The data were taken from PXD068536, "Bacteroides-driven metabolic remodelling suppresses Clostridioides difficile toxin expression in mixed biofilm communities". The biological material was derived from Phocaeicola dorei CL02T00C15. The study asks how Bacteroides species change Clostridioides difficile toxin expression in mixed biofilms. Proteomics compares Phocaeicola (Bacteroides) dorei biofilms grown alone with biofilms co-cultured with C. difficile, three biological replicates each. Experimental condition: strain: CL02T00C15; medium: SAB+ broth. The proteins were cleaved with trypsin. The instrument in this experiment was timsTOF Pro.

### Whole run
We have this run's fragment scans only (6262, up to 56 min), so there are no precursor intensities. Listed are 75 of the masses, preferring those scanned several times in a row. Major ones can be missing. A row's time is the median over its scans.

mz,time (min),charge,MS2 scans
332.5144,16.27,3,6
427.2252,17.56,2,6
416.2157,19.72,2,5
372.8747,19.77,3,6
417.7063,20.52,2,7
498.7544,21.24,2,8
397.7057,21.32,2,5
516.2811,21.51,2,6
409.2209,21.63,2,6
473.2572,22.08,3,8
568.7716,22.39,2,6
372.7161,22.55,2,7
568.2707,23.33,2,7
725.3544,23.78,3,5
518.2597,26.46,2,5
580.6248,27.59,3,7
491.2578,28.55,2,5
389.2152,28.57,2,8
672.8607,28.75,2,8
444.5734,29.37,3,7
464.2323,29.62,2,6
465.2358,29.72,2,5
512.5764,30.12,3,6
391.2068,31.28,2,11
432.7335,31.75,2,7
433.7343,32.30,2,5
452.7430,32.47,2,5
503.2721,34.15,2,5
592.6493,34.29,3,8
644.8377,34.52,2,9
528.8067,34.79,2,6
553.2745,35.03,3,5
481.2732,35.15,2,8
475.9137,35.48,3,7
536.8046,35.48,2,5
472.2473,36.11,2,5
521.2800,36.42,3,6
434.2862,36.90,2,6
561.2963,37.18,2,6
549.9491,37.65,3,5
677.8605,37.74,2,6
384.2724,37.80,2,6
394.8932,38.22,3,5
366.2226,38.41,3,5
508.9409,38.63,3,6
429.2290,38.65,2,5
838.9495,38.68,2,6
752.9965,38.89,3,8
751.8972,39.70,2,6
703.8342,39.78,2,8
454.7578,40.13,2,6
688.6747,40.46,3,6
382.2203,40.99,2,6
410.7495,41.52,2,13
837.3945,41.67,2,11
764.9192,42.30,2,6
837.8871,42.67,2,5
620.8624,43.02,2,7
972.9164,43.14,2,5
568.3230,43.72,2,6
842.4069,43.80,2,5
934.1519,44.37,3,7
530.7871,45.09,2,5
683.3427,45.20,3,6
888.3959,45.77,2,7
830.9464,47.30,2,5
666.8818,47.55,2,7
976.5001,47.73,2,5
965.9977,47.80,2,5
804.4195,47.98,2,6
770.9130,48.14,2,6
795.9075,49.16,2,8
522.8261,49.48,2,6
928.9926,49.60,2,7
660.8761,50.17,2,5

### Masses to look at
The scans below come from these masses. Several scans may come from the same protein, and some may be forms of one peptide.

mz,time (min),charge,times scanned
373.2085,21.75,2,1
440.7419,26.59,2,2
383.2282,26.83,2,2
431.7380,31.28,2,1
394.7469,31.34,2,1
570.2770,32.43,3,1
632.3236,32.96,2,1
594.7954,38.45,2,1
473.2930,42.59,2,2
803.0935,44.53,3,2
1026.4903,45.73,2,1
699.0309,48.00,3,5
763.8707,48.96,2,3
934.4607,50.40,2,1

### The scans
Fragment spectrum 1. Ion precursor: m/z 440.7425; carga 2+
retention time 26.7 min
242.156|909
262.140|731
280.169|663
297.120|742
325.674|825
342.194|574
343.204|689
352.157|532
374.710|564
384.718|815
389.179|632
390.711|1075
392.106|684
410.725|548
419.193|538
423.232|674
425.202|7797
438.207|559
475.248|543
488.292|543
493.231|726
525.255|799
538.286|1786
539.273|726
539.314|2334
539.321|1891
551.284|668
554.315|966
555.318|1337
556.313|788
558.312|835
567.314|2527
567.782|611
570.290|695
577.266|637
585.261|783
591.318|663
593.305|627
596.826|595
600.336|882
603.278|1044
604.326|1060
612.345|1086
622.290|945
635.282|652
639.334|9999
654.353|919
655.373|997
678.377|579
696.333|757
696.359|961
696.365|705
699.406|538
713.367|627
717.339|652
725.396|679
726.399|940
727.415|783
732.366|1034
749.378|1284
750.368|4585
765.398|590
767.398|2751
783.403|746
Call: LQTIYDK
Assignment confidence: firm
Peak labels:
242.156|909 = ?
262.140|731 = y2
280.169|663 = ?
297.120|742 = ?
325.674|825 = ?
342.194|574 = ?
343.204|689 = ?
352.157|532 = ?
374.710|564 = ?
384.718|815 = ?
389.179|632 = ?
390.711|1075 = ?
392.106|684 = ?
410.725|548 = ?
419.193|538 = ?
423.232|674 = ?
425.202|7797 = y3
438.207|559 = ?
475.248|543 = ?
488.292|543 = ?
493.231|726 = internal-TIYD
525.255|799 = ?
538.286|1786 = y4
539.273|726 = ?
539.314|2334 = ?
539.321|1891 = ?
551.284|668 = ?
554.315|966 = ?
555.318|1337 = ?
556.313|788 = ?
558.312|835 = ?
567.314|2527 = ?
567.782|611 = ?
570.290|695 = ?
577.266|637 = ?
585.261|783 = ?
591.318|663 = ?
593.305|627 = ?
596.826|595 = ?
600.336|882 = ?
603.278|1044 = ?
604.326|1060 = ?
612.345|1086 = ?
622.290|945 = ?
635.282|652 = ?
639.334|9999 = y5
654.353|919 = ?
655.373|997 = ?
678.377|579 = ?
696.333|757 = ?
696.359|961 = ?
696.365|705 = ?
699.406|538 = ?
713.367|627 = ?
717.339|652 = b6-NH3
725.396|679 = ?
726.399|940 = ?
727.415|783 = ?
732.366|1034 = ?
749.378|1284 = y6-H2O
750.368|4585 = y6-NH3
765.398|590 = ?
767.398|2751 = y6
783.403|746 = ?

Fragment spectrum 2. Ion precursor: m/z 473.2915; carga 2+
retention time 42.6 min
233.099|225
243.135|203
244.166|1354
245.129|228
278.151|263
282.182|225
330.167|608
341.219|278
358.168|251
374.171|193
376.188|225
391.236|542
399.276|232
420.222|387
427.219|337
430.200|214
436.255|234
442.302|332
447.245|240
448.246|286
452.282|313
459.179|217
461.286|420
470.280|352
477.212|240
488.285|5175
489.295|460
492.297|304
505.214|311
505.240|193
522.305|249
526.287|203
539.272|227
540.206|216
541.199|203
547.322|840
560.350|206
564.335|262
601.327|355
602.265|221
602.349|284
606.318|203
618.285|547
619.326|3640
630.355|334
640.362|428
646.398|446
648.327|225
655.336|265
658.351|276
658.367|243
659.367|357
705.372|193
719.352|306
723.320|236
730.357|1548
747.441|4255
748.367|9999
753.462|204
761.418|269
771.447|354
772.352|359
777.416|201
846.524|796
Call: VVTVVGLMK
Assignment confidence: firm
Peak labels:
233.099|225 = ?
243.135|203 = ?
244.166|1354 = ?
245.129|228 = ?
278.151|263 = y2
282.182|225 = b3-H2O
330.167|608 = ?
341.219|278 = ?
358.168|251 = ?
374.171|193 = ?
376.188|225 = ?
391.236|542 = y3
399.276|232 = ?
420.222|387 = ?
427.219|337 = ?
430.200|214 = ?
436.255|234 = ?
442.302|332 = ?
447.245|240 = ?
448.246|286 = ?
452.282|313 = ?
459.179|217 = ?
461.286|420 = ?
470.280|352 = ?
477.212|240 = ?
488.285|5175 = ?
489.295|460 = ?
492.297|304 = ?
505.214|311 = ?
505.240|193 = ?
522.305|249 = ?
526.287|203 = ?
539.272|227 = ?
540.206|216 = ?
541.199|203 = ?
547.322|840 = y5
560.350|206 = ?
564.335|262 = ?
601.327|355 = ?
602.265|221 = ?
602.349|284 = ?
606.318|203 = ?
618.285|547 = ?
619.326|3640 = ?
630.355|334 = ?
640.362|428 = ?
646.398|446 = y6
648.327|225 = ?
655.336|265 = ?
658.351|276 = ?
658.367|243 = ?
659.367|357 = ?
705.372|193 = ?
719.352|306 = ?
723.320|236 = ?
730.357|1548 = ?
747.441|4255 = y7
748.367|9999 = ?
753.462|204 = ?
761.418|269 = ?
771.447|354 = ?
772.352|359 = ?
777.416|201 = ?
846.524|796 = y8

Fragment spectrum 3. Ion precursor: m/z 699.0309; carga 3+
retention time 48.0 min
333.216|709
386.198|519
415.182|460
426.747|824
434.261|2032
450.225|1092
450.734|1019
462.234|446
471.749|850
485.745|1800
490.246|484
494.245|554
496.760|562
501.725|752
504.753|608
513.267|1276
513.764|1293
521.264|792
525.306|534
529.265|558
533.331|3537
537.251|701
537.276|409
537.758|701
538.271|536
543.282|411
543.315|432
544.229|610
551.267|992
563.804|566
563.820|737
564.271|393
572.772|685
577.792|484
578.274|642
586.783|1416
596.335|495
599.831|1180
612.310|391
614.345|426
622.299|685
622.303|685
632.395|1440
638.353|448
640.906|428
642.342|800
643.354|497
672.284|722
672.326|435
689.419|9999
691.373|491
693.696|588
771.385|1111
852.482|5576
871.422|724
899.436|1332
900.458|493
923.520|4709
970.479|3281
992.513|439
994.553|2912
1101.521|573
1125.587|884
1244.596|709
Call: VKEGDLEQAMAAYGVVTSVK
Assignment confidence: firm
Peak labels:
333.216|709 = y3
386.198|519 = b7(2+)
415.182|460 = internal-EGDL
426.747|824 = y8(2+)
434.261|2032 = y4
450.225|1092 = b8(2+)
450.734|1019 = ?
462.234|446 = ?
471.749|850 = ?
485.745|1800 = b9(2+)
490.246|484 = ?
494.245|554 = ?
496.760|562 = ?
501.725|752 = ?
504.753|608 = ?
513.267|1276 = ?
513.764|1293 = ?
521.264|792 = ?
525.306|534 = ?
529.265|558 = b5
533.331|3537 = y5
537.251|701 = ?
537.276|409 = ?
537.758|701 = ?
538.271|536 = ?
543.282|411 = ?
543.315|432 = ?
544.229|610 = ?
551.267|992 = b10(2+)
563.804|566 = ?
563.820|737 = ?
564.271|393 = ?
572.772|685 = ?
577.792|484 = ?
578.274|642 = b11-NH3(2+)
586.783|1416 = b11(2+)
596.335|495 = ?
599.831|1180 = ?
612.310|391 = ?
614.345|426 = ?
622.299|685 = ?
622.303|685 = b12(2+)
632.395|1440 = y6
638.353|448 = ?
640.906|428 = ?
642.342|800 = b6
643.354|497 = ?
672.284|722 = ?
672.326|435 = ?
689.419|9999 = y7
691.373|491 = ?
693.696|588 = ?
771.385|1111 = b7
852.482|5576 = y8
871.422|724 = ?
899.436|1332 = b8
900.458|493 = ?
923.520|4709 = y9
970.479|3281 = b9
992.513|439 = ?
994.553|2912 = y10
1101.521|573 = b10
1125.587|884 = y11
1244.596|709 = ?

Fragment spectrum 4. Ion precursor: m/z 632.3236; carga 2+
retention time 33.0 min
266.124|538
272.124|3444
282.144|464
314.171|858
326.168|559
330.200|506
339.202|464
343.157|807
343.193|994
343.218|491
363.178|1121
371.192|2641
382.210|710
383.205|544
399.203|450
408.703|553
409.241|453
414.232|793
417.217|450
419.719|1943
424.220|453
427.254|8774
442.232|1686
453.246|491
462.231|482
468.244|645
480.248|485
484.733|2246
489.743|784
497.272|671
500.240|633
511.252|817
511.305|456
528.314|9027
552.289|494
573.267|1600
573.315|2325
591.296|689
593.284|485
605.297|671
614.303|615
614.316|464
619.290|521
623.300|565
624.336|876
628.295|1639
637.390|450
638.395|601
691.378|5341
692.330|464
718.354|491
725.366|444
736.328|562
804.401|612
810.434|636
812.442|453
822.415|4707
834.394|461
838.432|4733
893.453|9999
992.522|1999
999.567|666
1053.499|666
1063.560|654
Call: AEAVAMYPGVQK
Assignment confidence: firm
Peak labels:
266.124|538 = ?
272.124|3444 = b3
282.144|464 = ?
314.171|858 = ?
326.168|559 = ?
330.200|506 = ?
339.202|464 = ?
343.157|807 = ?
343.193|994 = ?
343.218|491 = ?
363.178|1121 = ?
371.192|2641 = b4
382.210|710 = internal-PGVQ
383.205|544 = ?
399.203|450 = ?
408.703|553 = ?
409.241|453 = ?
414.232|793 = y4-NH3
417.217|450 = ?
419.719|1943 = ?
424.220|453 = b5-H2O
427.254|8774 = ?
442.232|1686 = b5
453.246|491 = ?
462.231|482 = ?
468.244|645 = ?
480.248|485 = ?
484.733|2246 = ?
489.743|784 = ?
497.272|671 = ?
500.240|633 = ?
511.252|817 = ?
511.305|456 = ?
528.314|9027 = y5
552.289|494 = ?
573.267|1600 = b6
573.315|2325 = ?
591.296|689 = ?
593.284|485 = ?
605.297|671 = ?
614.303|615 = ?
614.316|464 = ?
619.290|521 = ?
623.300|565 = ?
624.336|876 = ?
628.295|1639 = ?
637.390|450 = ?
638.395|601 = ?
691.378|5341 = y6
692.330|464 = ?
718.354|491 = ?
725.366|444 = ?
736.328|562 = b7
804.401|612 = ?
810.434|636 = ?
812.442|453 = ?
822.415|4707 = y7
834.394|461 = ?
838.432|4733 = ?
893.453|9999 = y8
992.522|1999 = y9
999.567|666 = ?
1053.499|666 = ?
1063.560|654 = y10

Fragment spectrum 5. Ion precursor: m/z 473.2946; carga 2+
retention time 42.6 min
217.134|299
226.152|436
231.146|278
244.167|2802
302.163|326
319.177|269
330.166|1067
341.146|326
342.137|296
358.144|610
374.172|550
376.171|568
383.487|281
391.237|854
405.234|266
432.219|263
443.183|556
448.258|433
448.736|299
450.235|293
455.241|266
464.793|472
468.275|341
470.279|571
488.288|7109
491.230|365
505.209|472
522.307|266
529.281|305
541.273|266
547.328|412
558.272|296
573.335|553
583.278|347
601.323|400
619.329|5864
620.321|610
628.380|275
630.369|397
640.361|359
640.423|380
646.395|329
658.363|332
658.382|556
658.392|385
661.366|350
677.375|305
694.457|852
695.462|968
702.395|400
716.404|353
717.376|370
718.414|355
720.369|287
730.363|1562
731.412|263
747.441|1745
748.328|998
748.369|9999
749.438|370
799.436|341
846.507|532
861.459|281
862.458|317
The same precursor as scan 2 and at about the same time. Recurring here: that scan's y3, y5, y6, y7 and y8.
Call: VVTVVGLMK
Assignment confidence: good
Peak labels:
217.134|299 = ?
226.152|436 = ?
231.146|278 = ?
244.167|2802 = ?
302.163|326 = ?
319.177|269 = ?
330.166|1067 = ?
341.146|326 = ?
342.137|296 = ?
358.144|610 = ?
374.172|550 = ?
376.171|568 = ?
383.487|281 = ?
391.237|854 = y3
405.234|266 = ?
432.219|263 = ?
443.183|556 = ?
448.258|433 = y4
448.736|299 = ?
450.235|293 = ?
455.241|266 = ?
464.793|472 = ?
468.275|341 = ?
470.279|571 = ?
488.288|7109 = ?
491.230|365 = ?
505.209|472 = ?
522.307|266 = ?
529.281|305 = ?
541.273|266 = ?
547.328|412 = y5
558.272|296 = ?
573.335|553 = ?
583.278|347 = ?
601.323|400 = ?
619.329|5864 = ?
620.321|610 = ?
628.380|275 = ?
630.369|397 = ?
640.361|359 = ?
640.423|380 = ?
646.395|329 = y6
658.363|332 = ?
658.382|556 = ?
658.392|385 = ?
661.366|350 = ?
677.375|305 = ?
694.457|852 = ?
695.462|968 = ?
702.395|400 = ?
716.404|353 = ?
717.376|370 = ?
718.414|355 = ?
720.369|287 = ?
730.363|1562 = ?
731.412|263 = ?
747.441|1745 = y7
748.328|998 = ?
748.369|9999 = ?
749.438|370 = ?
799.436|341 = ?
846.507|532 = y8
861.459|281 = ?
862.458|317 = ?

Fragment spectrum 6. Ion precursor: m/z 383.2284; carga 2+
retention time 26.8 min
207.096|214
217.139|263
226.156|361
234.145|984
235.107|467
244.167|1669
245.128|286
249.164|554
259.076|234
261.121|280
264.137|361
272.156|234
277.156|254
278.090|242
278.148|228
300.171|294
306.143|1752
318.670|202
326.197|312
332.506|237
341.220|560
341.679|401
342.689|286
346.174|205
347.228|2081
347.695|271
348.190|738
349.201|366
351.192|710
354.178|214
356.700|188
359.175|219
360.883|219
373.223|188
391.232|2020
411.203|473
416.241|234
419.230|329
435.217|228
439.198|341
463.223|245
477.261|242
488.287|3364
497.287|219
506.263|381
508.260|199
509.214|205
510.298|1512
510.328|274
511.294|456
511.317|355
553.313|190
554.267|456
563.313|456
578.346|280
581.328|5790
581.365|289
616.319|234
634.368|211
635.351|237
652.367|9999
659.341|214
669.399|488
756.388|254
Call: LAAYISK
Assignment confidence: firm
Peak labels:
207.096|214 = ?
217.139|263 = ?
226.156|361 = ?
234.145|984 = y2
235.107|467 = internal-AY
244.167|1669 = ?
245.128|286 = ?
249.164|554 = ?
259.076|234 = ?
261.121|280 = ?
264.137|361 = ?
272.156|234 = ?
277.156|254 = internal-YI
278.090|242 = ?
278.148|228 = ?
300.171|294 = ?
306.143|1752 = internal-AAY
318.670|202 = ?
326.197|312 = ?
332.506|237 = ?
341.220|560 = ?
341.679|401 = ?
342.689|286 = ?
346.174|205 = ?
347.228|2081 = y3
347.695|271 = ?
348.190|738 = internal-AYI
349.201|366 = ?
351.192|710 = ?
354.178|214 = ?
356.700|188 = ?
359.175|219 = ?
360.883|219 = ?
373.223|188 = ?
391.232|2020 = a4
411.203|473 = ?
416.241|234 = ?
419.230|329 = b4
435.217|228 = ?
439.198|341 = ?
463.223|245 = ?
477.261|242 = ?
488.287|3364 = ?
497.287|219 = ?
506.263|381 = ?
508.260|199 = ?
509.214|205 = ?
510.298|1512 = y4
510.328|274 = ?
511.294|456 = ?
511.317|355 = ?
553.313|190 = ?
554.267|456 = ?
563.313|456 = y5-H2O
578.346|280 = ?
581.328|5790 = y5
581.365|289 = ?
616.319|234 = ?
634.368|211 = ?
635.351|237 = ?
652.367|9999 = y6
659.341|214 = ?
669.399|488 = ?
756.388|254 = ?

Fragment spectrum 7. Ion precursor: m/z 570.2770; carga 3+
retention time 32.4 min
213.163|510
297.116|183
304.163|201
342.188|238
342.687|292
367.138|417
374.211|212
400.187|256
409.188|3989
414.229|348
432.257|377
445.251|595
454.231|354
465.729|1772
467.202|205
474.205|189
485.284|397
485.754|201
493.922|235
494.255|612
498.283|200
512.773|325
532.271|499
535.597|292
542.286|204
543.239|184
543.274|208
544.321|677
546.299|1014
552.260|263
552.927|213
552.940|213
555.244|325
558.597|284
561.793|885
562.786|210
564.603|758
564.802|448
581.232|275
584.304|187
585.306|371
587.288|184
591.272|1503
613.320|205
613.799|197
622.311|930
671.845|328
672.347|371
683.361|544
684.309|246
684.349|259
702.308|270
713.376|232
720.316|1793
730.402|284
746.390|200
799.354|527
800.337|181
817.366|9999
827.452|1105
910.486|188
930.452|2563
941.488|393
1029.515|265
Call: DNHVDFAGGIHNAVSR
Assignment confidence: good
Peak labels:
213.163|510 = ?
297.116|183 = ?
304.163|201 = ?
342.188|238 = y6(2+)
342.687|292 = ?
367.138|417 = b3
374.211|212 = ?
400.187|256 = ?
409.188|3989 = ?
414.229|348 = ?
432.257|377 = y4
445.251|595 = ?
454.231|354 = ?
465.729|1772 = ?
467.202|205 = ?
474.205|189 = ?
485.284|397 = ?
485.754|201 = ?
493.922|235 = y14(3+)
494.255|612 = ?
498.283|200 = ?
512.773|325 = ?
532.271|499 = ?
535.597|292 = ?
542.286|204 = ?
543.239|184 = ?
543.274|208 = ?
544.321|677 = ?
546.299|1014 = y5
552.260|263 = ?
552.927|213 = ?
552.940|213 = ?
555.244|325 = ?
558.597|284 = ?
561.793|885 = ?
562.786|210 = ?
564.603|758 = precursor-NH3(3+)
564.802|448 = y11(2+)
581.232|275 = b5
584.304|187 = ?
585.306|371 = ?
587.288|184 = ?
591.272|1503 = ?
613.320|205 = ?
613.799|197 = y12-NH3(2+)
622.311|930 = y12(2+)
671.845|328 = y13(2+)
672.347|371 = y13(2+) 13C
683.361|544 = y6
684.309|246 = ?
684.349|259 = ?
702.308|270 = ?
713.376|232 = ?
720.316|1793 = ?
730.402|284 = ?
746.390|200 = ?
799.354|527 = ?
800.337|181 = ?
817.366|9999 = ?
827.452|1105 = ?
910.486|188 = y9
930.452|2563 = ?
941.488|393 = ?
1029.515|265 = ?

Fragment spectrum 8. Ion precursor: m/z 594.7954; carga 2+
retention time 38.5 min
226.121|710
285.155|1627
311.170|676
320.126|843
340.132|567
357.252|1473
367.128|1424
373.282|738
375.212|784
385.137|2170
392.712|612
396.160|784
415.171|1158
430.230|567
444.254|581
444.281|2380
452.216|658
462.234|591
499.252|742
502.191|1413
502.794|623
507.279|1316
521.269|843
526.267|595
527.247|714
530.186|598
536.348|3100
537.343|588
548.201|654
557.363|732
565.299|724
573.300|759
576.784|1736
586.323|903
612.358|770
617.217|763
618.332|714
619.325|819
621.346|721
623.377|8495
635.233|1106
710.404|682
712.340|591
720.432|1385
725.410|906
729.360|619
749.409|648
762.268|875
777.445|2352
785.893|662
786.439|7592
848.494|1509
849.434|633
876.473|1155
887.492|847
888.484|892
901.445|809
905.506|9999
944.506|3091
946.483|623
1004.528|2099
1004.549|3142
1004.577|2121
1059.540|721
Call: EDGTYSYILK
Assignment confidence: firm
Peak labels:
226.121|710 = ?
285.155|1627 = ?
311.170|676 = ?
320.126|843 = ?
340.132|567 = ?
357.252|1473 = ?
367.128|1424 = ?
373.282|738 = y3
375.212|784 = ?
385.137|2170 = b4-H2O
392.712|612 = ?
396.160|784 = ?
415.171|1158 = ?
430.230|567 = ?
444.254|581 = y7(2+)
444.281|2380 = ?
452.216|658 = ?
462.234|591 = ?
499.252|742 = ?
502.191|1413 = ?
502.794|623 = ?
507.279|1316 = ?
521.269|843 = y9-H2O(2+)
526.267|595 = ?
527.247|714 = ?
530.186|598 = ?
536.348|3100 = y4
537.343|588 = ?
548.201|654 = b5-H2O
557.363|732 = ?
565.299|724 = ?
573.300|759 = ?
576.784|1736 = ?
586.323|903 = ?
612.358|770 = ?
617.217|763 = ?
618.332|714 = ?
619.325|819 = ?
621.346|721 = ?
623.377|8495 = y5
635.233|1106 = b6-H2O
710.404|682 = ?
712.340|591 = ?
720.432|1385 = ?
725.410|906 = ?
729.360|619 = ?
749.409|648 = ?
762.268|875 = ?
777.445|2352 = ?
785.893|662 = ?
786.439|7592 = y6
848.494|1509 = ?
849.434|633 = ?
876.473|1155 = ?
887.492|847 = y7
888.484|892 = ?
901.445|809 = ?
905.506|9999 = ?
944.506|3091 = y8
946.483|623 = ?
1004.528|2099 = ?
1004.549|3142 = ?
1004.577|2121 = ?
1059.540|721 = y9

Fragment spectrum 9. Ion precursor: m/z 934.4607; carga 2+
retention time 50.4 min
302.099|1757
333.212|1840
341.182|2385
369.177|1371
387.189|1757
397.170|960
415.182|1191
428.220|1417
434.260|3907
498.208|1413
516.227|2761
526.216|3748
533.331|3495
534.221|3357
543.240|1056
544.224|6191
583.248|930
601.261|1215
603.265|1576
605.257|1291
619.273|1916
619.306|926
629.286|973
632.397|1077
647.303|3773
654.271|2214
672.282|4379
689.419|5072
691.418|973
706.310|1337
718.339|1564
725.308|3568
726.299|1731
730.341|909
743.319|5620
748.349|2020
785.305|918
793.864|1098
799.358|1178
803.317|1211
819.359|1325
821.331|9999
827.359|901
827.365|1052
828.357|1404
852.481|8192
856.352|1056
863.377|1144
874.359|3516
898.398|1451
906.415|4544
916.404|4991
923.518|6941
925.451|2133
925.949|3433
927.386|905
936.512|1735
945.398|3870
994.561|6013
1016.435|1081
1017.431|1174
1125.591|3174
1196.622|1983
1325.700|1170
Against scan 3, this peptide measures about 227.16 Da lighter. The peaks in common include that scan's y4, y5, y6, y7, y8, y9, y10 and y11. Shifted by that mass: that scan's b5 to 302.099 (b3 here), b6 to 415.182 (b4 here), b7 to 544.224 (b5 here), b8 to 672.282 (b6 here), b9 to 743.319 (b7 here).
Call: EGDLEQAMAAYGVVTSVK
Assignment confidence: firm
Peak labels:
302.099|1757 = b3
333.212|1840 = y3
341.182|2385 = ?
369.177|1371 = ?
387.189|1757 = a4
397.170|960 = b4-H2O
415.182|1191 = b4
428.220|1417 = ?
434.260|3907 = y4
498.208|1413 = ?
516.227|2761 = a5
526.216|3748 = b5-H2O
533.331|3495 = y5
534.221|3357 = ?
543.240|1056 = ?
544.224|6191 = b5
583.248|930 = ?
601.261|1215 = ?
603.265|1576 = ?
605.257|1291 = ?
619.273|1916 = ?
619.306|926 = ?
629.286|973 = ?
632.397|1077 = y6
647.303|3773 = ?
654.271|2214 = b6-H2O
672.282|4379 = b6
689.419|5072 = y7
691.418|973 = ?
706.310|1337 = ?
718.339|1564 = ?
725.308|3568 = b7-H2O
726.299|1731 = b7-NH3
730.341|909 = ?
743.319|5620 = b7
748.349|2020 = ?
785.305|918 = ?
793.864|1098 = ?
799.358|1178 = ?
803.317|1211 = ?
819.359|1325 = ?
821.331|9999 = ?
827.359|901 = ?
827.365|1052 = ?
828.357|1404 = ?
852.481|8192 = y8
856.352|1056 = b8-H2O
863.377|1144 = ?
874.359|3516 = b8
898.398|1451 = ?
906.415|4544 = ?
916.404|4991 = ?
923.518|6941 = y9
925.451|2133 = precursor-H2O(2+)
925.949|3433 = precursor-NH3(2+)
927.386|905 = b9-H2O
936.512|1735 = ?
945.398|3870 = b9
994.561|6013 = y10
1016.435|1081 = b10
1017.431|1174 = b10 13C
1125.591|3174 = y11
1196.622|1983 = y12
1325.700|1170 = ?

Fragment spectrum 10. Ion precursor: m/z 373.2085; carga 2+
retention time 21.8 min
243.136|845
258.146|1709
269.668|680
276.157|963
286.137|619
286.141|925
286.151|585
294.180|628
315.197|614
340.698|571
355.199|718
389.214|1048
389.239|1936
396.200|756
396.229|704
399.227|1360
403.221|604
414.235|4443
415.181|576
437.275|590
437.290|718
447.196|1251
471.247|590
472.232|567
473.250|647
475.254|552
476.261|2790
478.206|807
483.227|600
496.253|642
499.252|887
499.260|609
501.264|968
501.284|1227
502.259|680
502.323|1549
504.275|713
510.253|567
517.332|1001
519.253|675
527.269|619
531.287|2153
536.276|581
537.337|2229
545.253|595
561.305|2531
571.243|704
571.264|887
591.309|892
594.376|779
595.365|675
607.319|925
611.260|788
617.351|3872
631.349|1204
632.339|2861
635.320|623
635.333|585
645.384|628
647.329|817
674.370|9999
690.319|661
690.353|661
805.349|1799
Call: AGDIIEK
Assignment confidence: good
Peak labels:
243.136|845 = ?
258.146|1709 = y2-H2O
269.668|680 = ?
276.157|963 = y2
286.137|619 = ?
286.141|925 = internal-GDI
286.151|585 = ?
294.180|628 = ?
315.197|614 = ?
340.698|571 = ?
355.199|718 = ?
389.214|1048 = ?
389.239|1936 = y3
396.200|756 = ?
396.229|704 = ?
399.227|1360 = internal-GDII
403.221|604 = ?
414.235|4443 = ?
415.181|576 = ?
437.275|590 = ?
437.290|718 = ?
447.196|1251 = ?
471.247|590 = internal-DIIE
472.232|567 = ?
473.250|647 = ?
475.254|552 = ?
476.261|2790 = ?
478.206|807 = ?
483.227|600 = ?
496.253|642 = ?
499.252|887 = ?
499.260|609 = ?
501.264|968 = ?
501.284|1227 = ?
502.259|680 = ?
502.323|1549 = y4
504.275|713 = ?
510.253|567 = ?
517.332|1001 = ?
519.253|675 = ?
527.269|619 = ?
531.287|2153 = ?
536.276|581 = ?
537.337|2229 = ?
545.253|595 = ?
561.305|2531 = ?
571.243|704 = ?
571.264|887 = ?
591.309|892 = ?
594.376|779 = ?
595.365|675 = ?
607.319|925 = ?
611.260|788 = ?
617.351|3872 = y5
631.349|1204 = ?
632.339|2861 = ?
635.320|623 = ?
635.333|585 = ?
645.384|628 = ?
647.329|817 = ?
674.370|9999 = y6
690.319|661 = ?
690.353|661 = ?
805.349|1799 = ?

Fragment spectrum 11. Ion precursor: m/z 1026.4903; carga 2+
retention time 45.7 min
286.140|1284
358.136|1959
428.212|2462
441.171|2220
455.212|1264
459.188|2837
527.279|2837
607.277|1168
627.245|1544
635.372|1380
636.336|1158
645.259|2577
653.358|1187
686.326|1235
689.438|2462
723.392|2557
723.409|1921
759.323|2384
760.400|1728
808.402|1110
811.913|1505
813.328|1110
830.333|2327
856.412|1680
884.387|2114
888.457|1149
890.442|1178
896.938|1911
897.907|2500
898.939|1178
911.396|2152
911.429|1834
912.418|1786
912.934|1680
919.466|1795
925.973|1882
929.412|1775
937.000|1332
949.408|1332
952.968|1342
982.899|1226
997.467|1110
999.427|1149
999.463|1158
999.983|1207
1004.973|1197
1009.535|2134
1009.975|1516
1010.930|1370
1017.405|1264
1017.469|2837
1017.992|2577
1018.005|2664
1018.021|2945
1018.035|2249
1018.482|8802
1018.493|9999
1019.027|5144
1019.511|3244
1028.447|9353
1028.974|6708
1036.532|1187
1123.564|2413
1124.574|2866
Call: ENNTWNAVSGEQSFELVK
Assignment confidence: good
Peak labels:
286.140|1284 = ?
358.136|1959 = b3
428.212|2462 = ?
441.171|2220 = b4-H2O
455.212|1264 = ?
459.188|2837 = b4
527.279|2837 = ?
607.277|1168 = ?
627.245|1544 = b5-H2O
635.372|1380 = y5
636.336|1158 = ?
645.259|2577 = b5
653.358|1187 = ?
686.326|1235 = ?
689.438|2462 = ?
723.392|2557 = ?
723.409|1921 = ?
759.323|2384 = ?
760.400|1728 = ?
808.402|1110 = ?
811.913|1505 = ?
813.328|1110 = b7-NH3
830.333|2327 = b7
856.412|1680 = ?
884.387|2114 = ?
888.457|1149 = ?
890.442|1178 = ?
896.938|1911 = ?
897.907|2500 = ?
898.939|1178 = ?
911.396|2152 = b8-H2O
911.429|1834 = ?
912.418|1786 = ?
912.934|1680 = ?
919.466|1795 = ?
925.973|1882 = ?
929.412|1775 = b8
937.000|1332 = ?
949.408|1332 = ?
952.968|1342 = y17-H2O(2+)
982.899|1226 = ?
997.467|1110 = ?
999.427|1149 = b9-NH3
999.463|1158 = ?
999.983|1207 = ?
1004.973|1197 = ?
1009.535|2134 = ?
1009.975|1516 = ?
1010.930|1370 = ?
1017.405|1264 = ?
1017.469|2837 = precursor-H2O(2+)
1017.992|2577 = precursor-NH3(2+)
1018.005|2664 = ?
1018.021|2945 = ?
1018.035|2249 = ?
1018.482|8802 = ?
1018.493|9999 = ?
1019.027|5144 = ?
1019.511|3244 = y9-NH3
1028.447|9353 = ?
1028.974|6708 = ?
1036.532|1187 = y9
1123.564|2413 = y10
1124.574|2866 = y10 13C

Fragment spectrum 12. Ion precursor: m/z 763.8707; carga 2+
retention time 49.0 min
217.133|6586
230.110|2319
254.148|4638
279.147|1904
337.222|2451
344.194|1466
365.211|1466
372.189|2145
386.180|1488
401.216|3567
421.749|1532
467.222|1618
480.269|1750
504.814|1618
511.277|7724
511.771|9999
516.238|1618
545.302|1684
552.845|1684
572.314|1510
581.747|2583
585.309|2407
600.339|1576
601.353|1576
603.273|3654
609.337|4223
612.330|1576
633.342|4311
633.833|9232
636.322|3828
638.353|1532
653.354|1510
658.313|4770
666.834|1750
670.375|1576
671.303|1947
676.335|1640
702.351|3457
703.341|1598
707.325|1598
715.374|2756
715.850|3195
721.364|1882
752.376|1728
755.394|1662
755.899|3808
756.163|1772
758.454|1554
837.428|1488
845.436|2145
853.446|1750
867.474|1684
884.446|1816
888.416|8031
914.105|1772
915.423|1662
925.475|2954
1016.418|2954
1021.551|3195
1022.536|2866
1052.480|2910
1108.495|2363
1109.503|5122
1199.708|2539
Call: ATVFGYWVSDPER
Assignment confidence: firm
Peak labels:
217.133|6586 = ?
230.110|2319 = ?
254.148|4638 = b3-H2O
279.147|1904 = ?
337.222|2451 = ?
344.194|1466 = ?
365.211|1466 = ?
372.189|2145 = ?
386.180|1488 = ?
401.216|3567 = y3
421.749|1532 = ?
467.222|1618 = ?
480.269|1750 = ?
504.814|1618 = ?
511.277|7724 = ?
511.771|9999 = ?
516.238|1618 = y4
545.302|1684 = ?
552.845|1684 = ?
572.314|1510 = ?
581.747|2583 = ?
585.309|2407 = ?
600.339|1576 = ?
601.353|1576 = ?
603.273|3654 = y5
609.337|4223 = ?
612.330|1576 = ?
633.342|4311 = ?
633.833|9232 = ?
636.322|3828 = ?
638.353|1532 = ?
653.354|1510 = ?
658.313|4770 = ?
666.834|1750 = ?
670.375|1576 = ?
671.303|1947 = ?
676.335|1640 = ?
702.351|3457 = y6
703.341|1598 = ?
707.325|1598 = ?
715.374|2756 = ?
715.850|3195 = ?
721.364|1882 = ?
752.376|1728 = ?
755.394|1662 = ?
755.899|3808 = ?
756.163|1772 = ?
758.454|1554 = ?
837.428|1488 = ?
845.436|2145 = ?
853.446|1750 = ?
867.474|1684 = ?
884.446|1816 = ?
888.416|8031 = y7
914.105|1772 = ?
915.423|1662 = ?
925.475|2954 = ?
1016.418|2954 = ?
1021.551|3195 = ?
1022.536|2866 = ?
1052.480|2910 = ?
1108.495|2363 = y9
1109.503|5122 = ?
1199.708|2539 = ?

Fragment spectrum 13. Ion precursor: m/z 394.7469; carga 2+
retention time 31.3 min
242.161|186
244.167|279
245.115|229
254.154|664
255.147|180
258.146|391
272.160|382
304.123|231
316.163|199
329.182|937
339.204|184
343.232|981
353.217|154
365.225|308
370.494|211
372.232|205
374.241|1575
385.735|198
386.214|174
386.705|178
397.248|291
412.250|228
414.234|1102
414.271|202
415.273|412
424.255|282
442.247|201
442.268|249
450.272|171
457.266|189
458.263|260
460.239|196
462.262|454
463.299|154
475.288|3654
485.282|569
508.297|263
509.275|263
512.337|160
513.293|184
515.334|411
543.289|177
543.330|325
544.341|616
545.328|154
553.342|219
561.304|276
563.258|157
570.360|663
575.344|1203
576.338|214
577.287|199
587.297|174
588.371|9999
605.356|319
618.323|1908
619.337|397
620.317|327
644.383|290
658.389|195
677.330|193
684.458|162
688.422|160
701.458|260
Call: SILTGVAK
Assignment confidence: good
Peak labels:
242.161|186 = ?
244.167|279 = ?
245.115|229 = ?
254.154|664 = ?
255.147|180 = ?
258.146|391 = internal-TGV
272.160|382 = internal-LTG
304.123|231 = ?
316.163|199 = ?
329.182|937 = internal-TGVA
339.204|184 = ?
343.232|981 = ?
353.217|154 = ?
365.225|308 = ?
370.494|211 = ?
372.232|205 = ?
374.241|1575 = y4
385.735|198 = precursor-H2O(2+)
386.214|174 = ?
386.705|178 = ?
397.248|291 = b4-H2O
412.250|228 = ?
414.234|1102 = ?
414.271|202 = ?
415.273|412 = ?
424.255|282 = ?
442.247|201 = ?
442.268|249 = ?
450.272|171 = ?
457.266|189 = ?
458.263|260 = y5-NH3
460.239|196 = ?
462.262|454 = ?
463.299|154 = ?
475.288|3654 = y5
485.282|569 = ?
508.297|263 = ?
509.275|263 = ?
512.337|160 = ?
513.293|184 = ?
515.334|411 = ?
543.289|177 = ?
543.330|325 = ?
544.341|616 = ?
545.328|154 = ?
553.342|219 = b6-H2O
561.304|276 = ?
563.258|157 = ?
570.360|663 = y6-H2O
575.344|1203 = ?
576.338|214 = ?
577.287|199 = ?
587.297|174 = ?
588.371|9999 = y6
605.356|319 = ?
618.323|1908 = ?
619.337|397 = ?
620.317|327 = ?
644.383|290 = ?
658.389|195 = ?
677.330|193 = ?
684.458|162 = ?
688.422|160 = ?
701.458|260 = y7

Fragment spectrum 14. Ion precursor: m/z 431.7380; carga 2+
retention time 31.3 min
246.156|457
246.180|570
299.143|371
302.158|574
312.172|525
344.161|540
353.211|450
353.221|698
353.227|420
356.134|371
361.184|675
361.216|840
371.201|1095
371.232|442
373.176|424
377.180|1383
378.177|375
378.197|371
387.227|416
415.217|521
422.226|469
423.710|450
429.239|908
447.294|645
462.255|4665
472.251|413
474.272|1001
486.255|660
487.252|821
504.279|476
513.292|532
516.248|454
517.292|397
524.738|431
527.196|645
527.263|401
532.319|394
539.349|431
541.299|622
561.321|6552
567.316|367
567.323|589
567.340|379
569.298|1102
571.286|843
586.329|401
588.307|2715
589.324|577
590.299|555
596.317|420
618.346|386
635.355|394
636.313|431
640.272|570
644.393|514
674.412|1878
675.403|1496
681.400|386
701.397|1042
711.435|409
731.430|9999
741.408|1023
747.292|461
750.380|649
Call: MGIVTDVK
Assignment confidence: firm
Peak labels:
246.156|457 = ?
246.180|570 = y2
299.143|371 = ?
302.158|574 = b3
312.172|525 = ?
344.161|540 = ?
353.211|450 = ?
353.221|698 = ?
353.227|420 = ?
356.134|371 = ?
361.184|675 = ?
361.216|840 = ?
371.201|1095 = ?
371.232|442 = ?
373.176|424 = ?
377.180|1383 = ?
378.177|375 = ?
378.197|371 = ?
387.227|416 = ?
415.217|521 = internal-VTDV
422.226|469 = ?
423.710|450 = ?
429.239|908 = ?
447.294|645 = ?
462.255|4665 = y4
472.251|413 = ?
474.272|1001 = ?
486.255|660 = ?
487.252|821 = ?
504.279|476 = ?
513.292|532 = ?
516.248|454 = ?
517.292|397 = ?
524.738|431 = ?
527.196|645 = ?
527.263|401 = ?
532.319|394 = ?
539.349|431 = ?
541.299|622 = ?
561.321|6552 = y5
567.316|367 = ?
567.323|589 = ?
567.340|379 = ?
569.298|1102 = ?
571.286|843 = ?
586.329|401 = ?
588.307|2715 = ?
589.324|577 = ?
590.299|555 = ?
596.317|420 = ?
618.346|386 = ?
635.355|394 = ?
636.313|431 = ?
640.272|570 = ?
644.393|514 = ?
674.412|1878 = y6
675.403|1496 = ?
681.400|386 = ?
701.397|1042 = ?
711.435|409 = ?
731.430|9999 = y7
741.408|1023 = ?
747.292|461 = ?
750.380|649 = ?
Likely interfering peptide: YLNLDAR, charge 2, m/z 432.73; its peaks: 246.156 y2; 361.184 y3; 504.279 b4; 588.307 y5; 701.397 y6

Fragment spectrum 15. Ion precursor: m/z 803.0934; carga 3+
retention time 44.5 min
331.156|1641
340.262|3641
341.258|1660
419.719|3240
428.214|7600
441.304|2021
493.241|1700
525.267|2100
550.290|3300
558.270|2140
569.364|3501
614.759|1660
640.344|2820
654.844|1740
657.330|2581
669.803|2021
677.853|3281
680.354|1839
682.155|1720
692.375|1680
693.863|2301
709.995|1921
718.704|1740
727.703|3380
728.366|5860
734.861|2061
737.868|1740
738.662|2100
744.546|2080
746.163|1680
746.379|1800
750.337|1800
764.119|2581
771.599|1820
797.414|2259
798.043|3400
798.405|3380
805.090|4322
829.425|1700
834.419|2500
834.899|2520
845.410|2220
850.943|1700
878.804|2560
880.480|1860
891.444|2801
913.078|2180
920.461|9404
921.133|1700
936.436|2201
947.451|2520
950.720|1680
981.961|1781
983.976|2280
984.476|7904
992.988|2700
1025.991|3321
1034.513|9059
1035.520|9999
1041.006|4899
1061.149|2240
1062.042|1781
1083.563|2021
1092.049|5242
Call: unknown

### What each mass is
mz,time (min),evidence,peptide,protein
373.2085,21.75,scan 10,AGDIIEK,Tricorn protease homolog (A0AAX2QXU8)
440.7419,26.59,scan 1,LQTIYDK,DUF4923 family protein (A0A4Q5HNS5)
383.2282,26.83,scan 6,LAAYISK,rpsT
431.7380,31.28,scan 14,MGIVTDVK,Biopolymer transporter ExbD (A0A076J5A3)
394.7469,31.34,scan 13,SILTGVAK,DUF4923 family protein (A0A4Q5HNS5)
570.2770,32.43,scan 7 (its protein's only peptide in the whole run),DNHVDFAGGIHNAVSR,nadC (rests on one peptide)
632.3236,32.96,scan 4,AEAVAMYPGVQK,rpsT
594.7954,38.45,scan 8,EDGTYSYILK,DUF4923 family protein (A0A4Q5HNS5)
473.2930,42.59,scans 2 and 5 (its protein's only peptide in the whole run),VVTVVGLMK,gltX (rests on one peptide)
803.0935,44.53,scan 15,unknown,-
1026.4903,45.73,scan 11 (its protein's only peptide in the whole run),ENNTWNAVSGEQSFELVK,DUF3332 domain-containing protein (A0AAX2R0T3) (rests on one peptide)
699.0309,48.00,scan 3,VKEGDLEQAMAAYGVVTSVK,RNA-binding protein (A0A4Q5HNJ4)
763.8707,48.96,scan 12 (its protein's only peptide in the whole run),ATVFGYWVSDPER,rfbA (rests on one peptide)
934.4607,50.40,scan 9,EGDLEQAMAAYGVVTSVK,RNA-binding protein (A0A4Q5HNJ4)

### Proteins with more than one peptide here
- Scans 1, 8 and 13: 3 peptides of DUF4923 family protein (F2Y51_14485, A0A4Q5HNS5). These scans cover residues 30-37, 85-91 and 103-112 of its 198 residues.
- Scans 3 and 9: 2 peptides of RNA-binding protein (F2Y51_19880, A0A4Q5HNJ4). These scans cover residues 12-31 of its 81 residues.
- Scans 4 and 6: 2 peptides of Small ribosomal subunit protein bS20 (rpsT, A0A076IXQ1). These scans cover residues 42-53 and 76-82 of its 84 residues.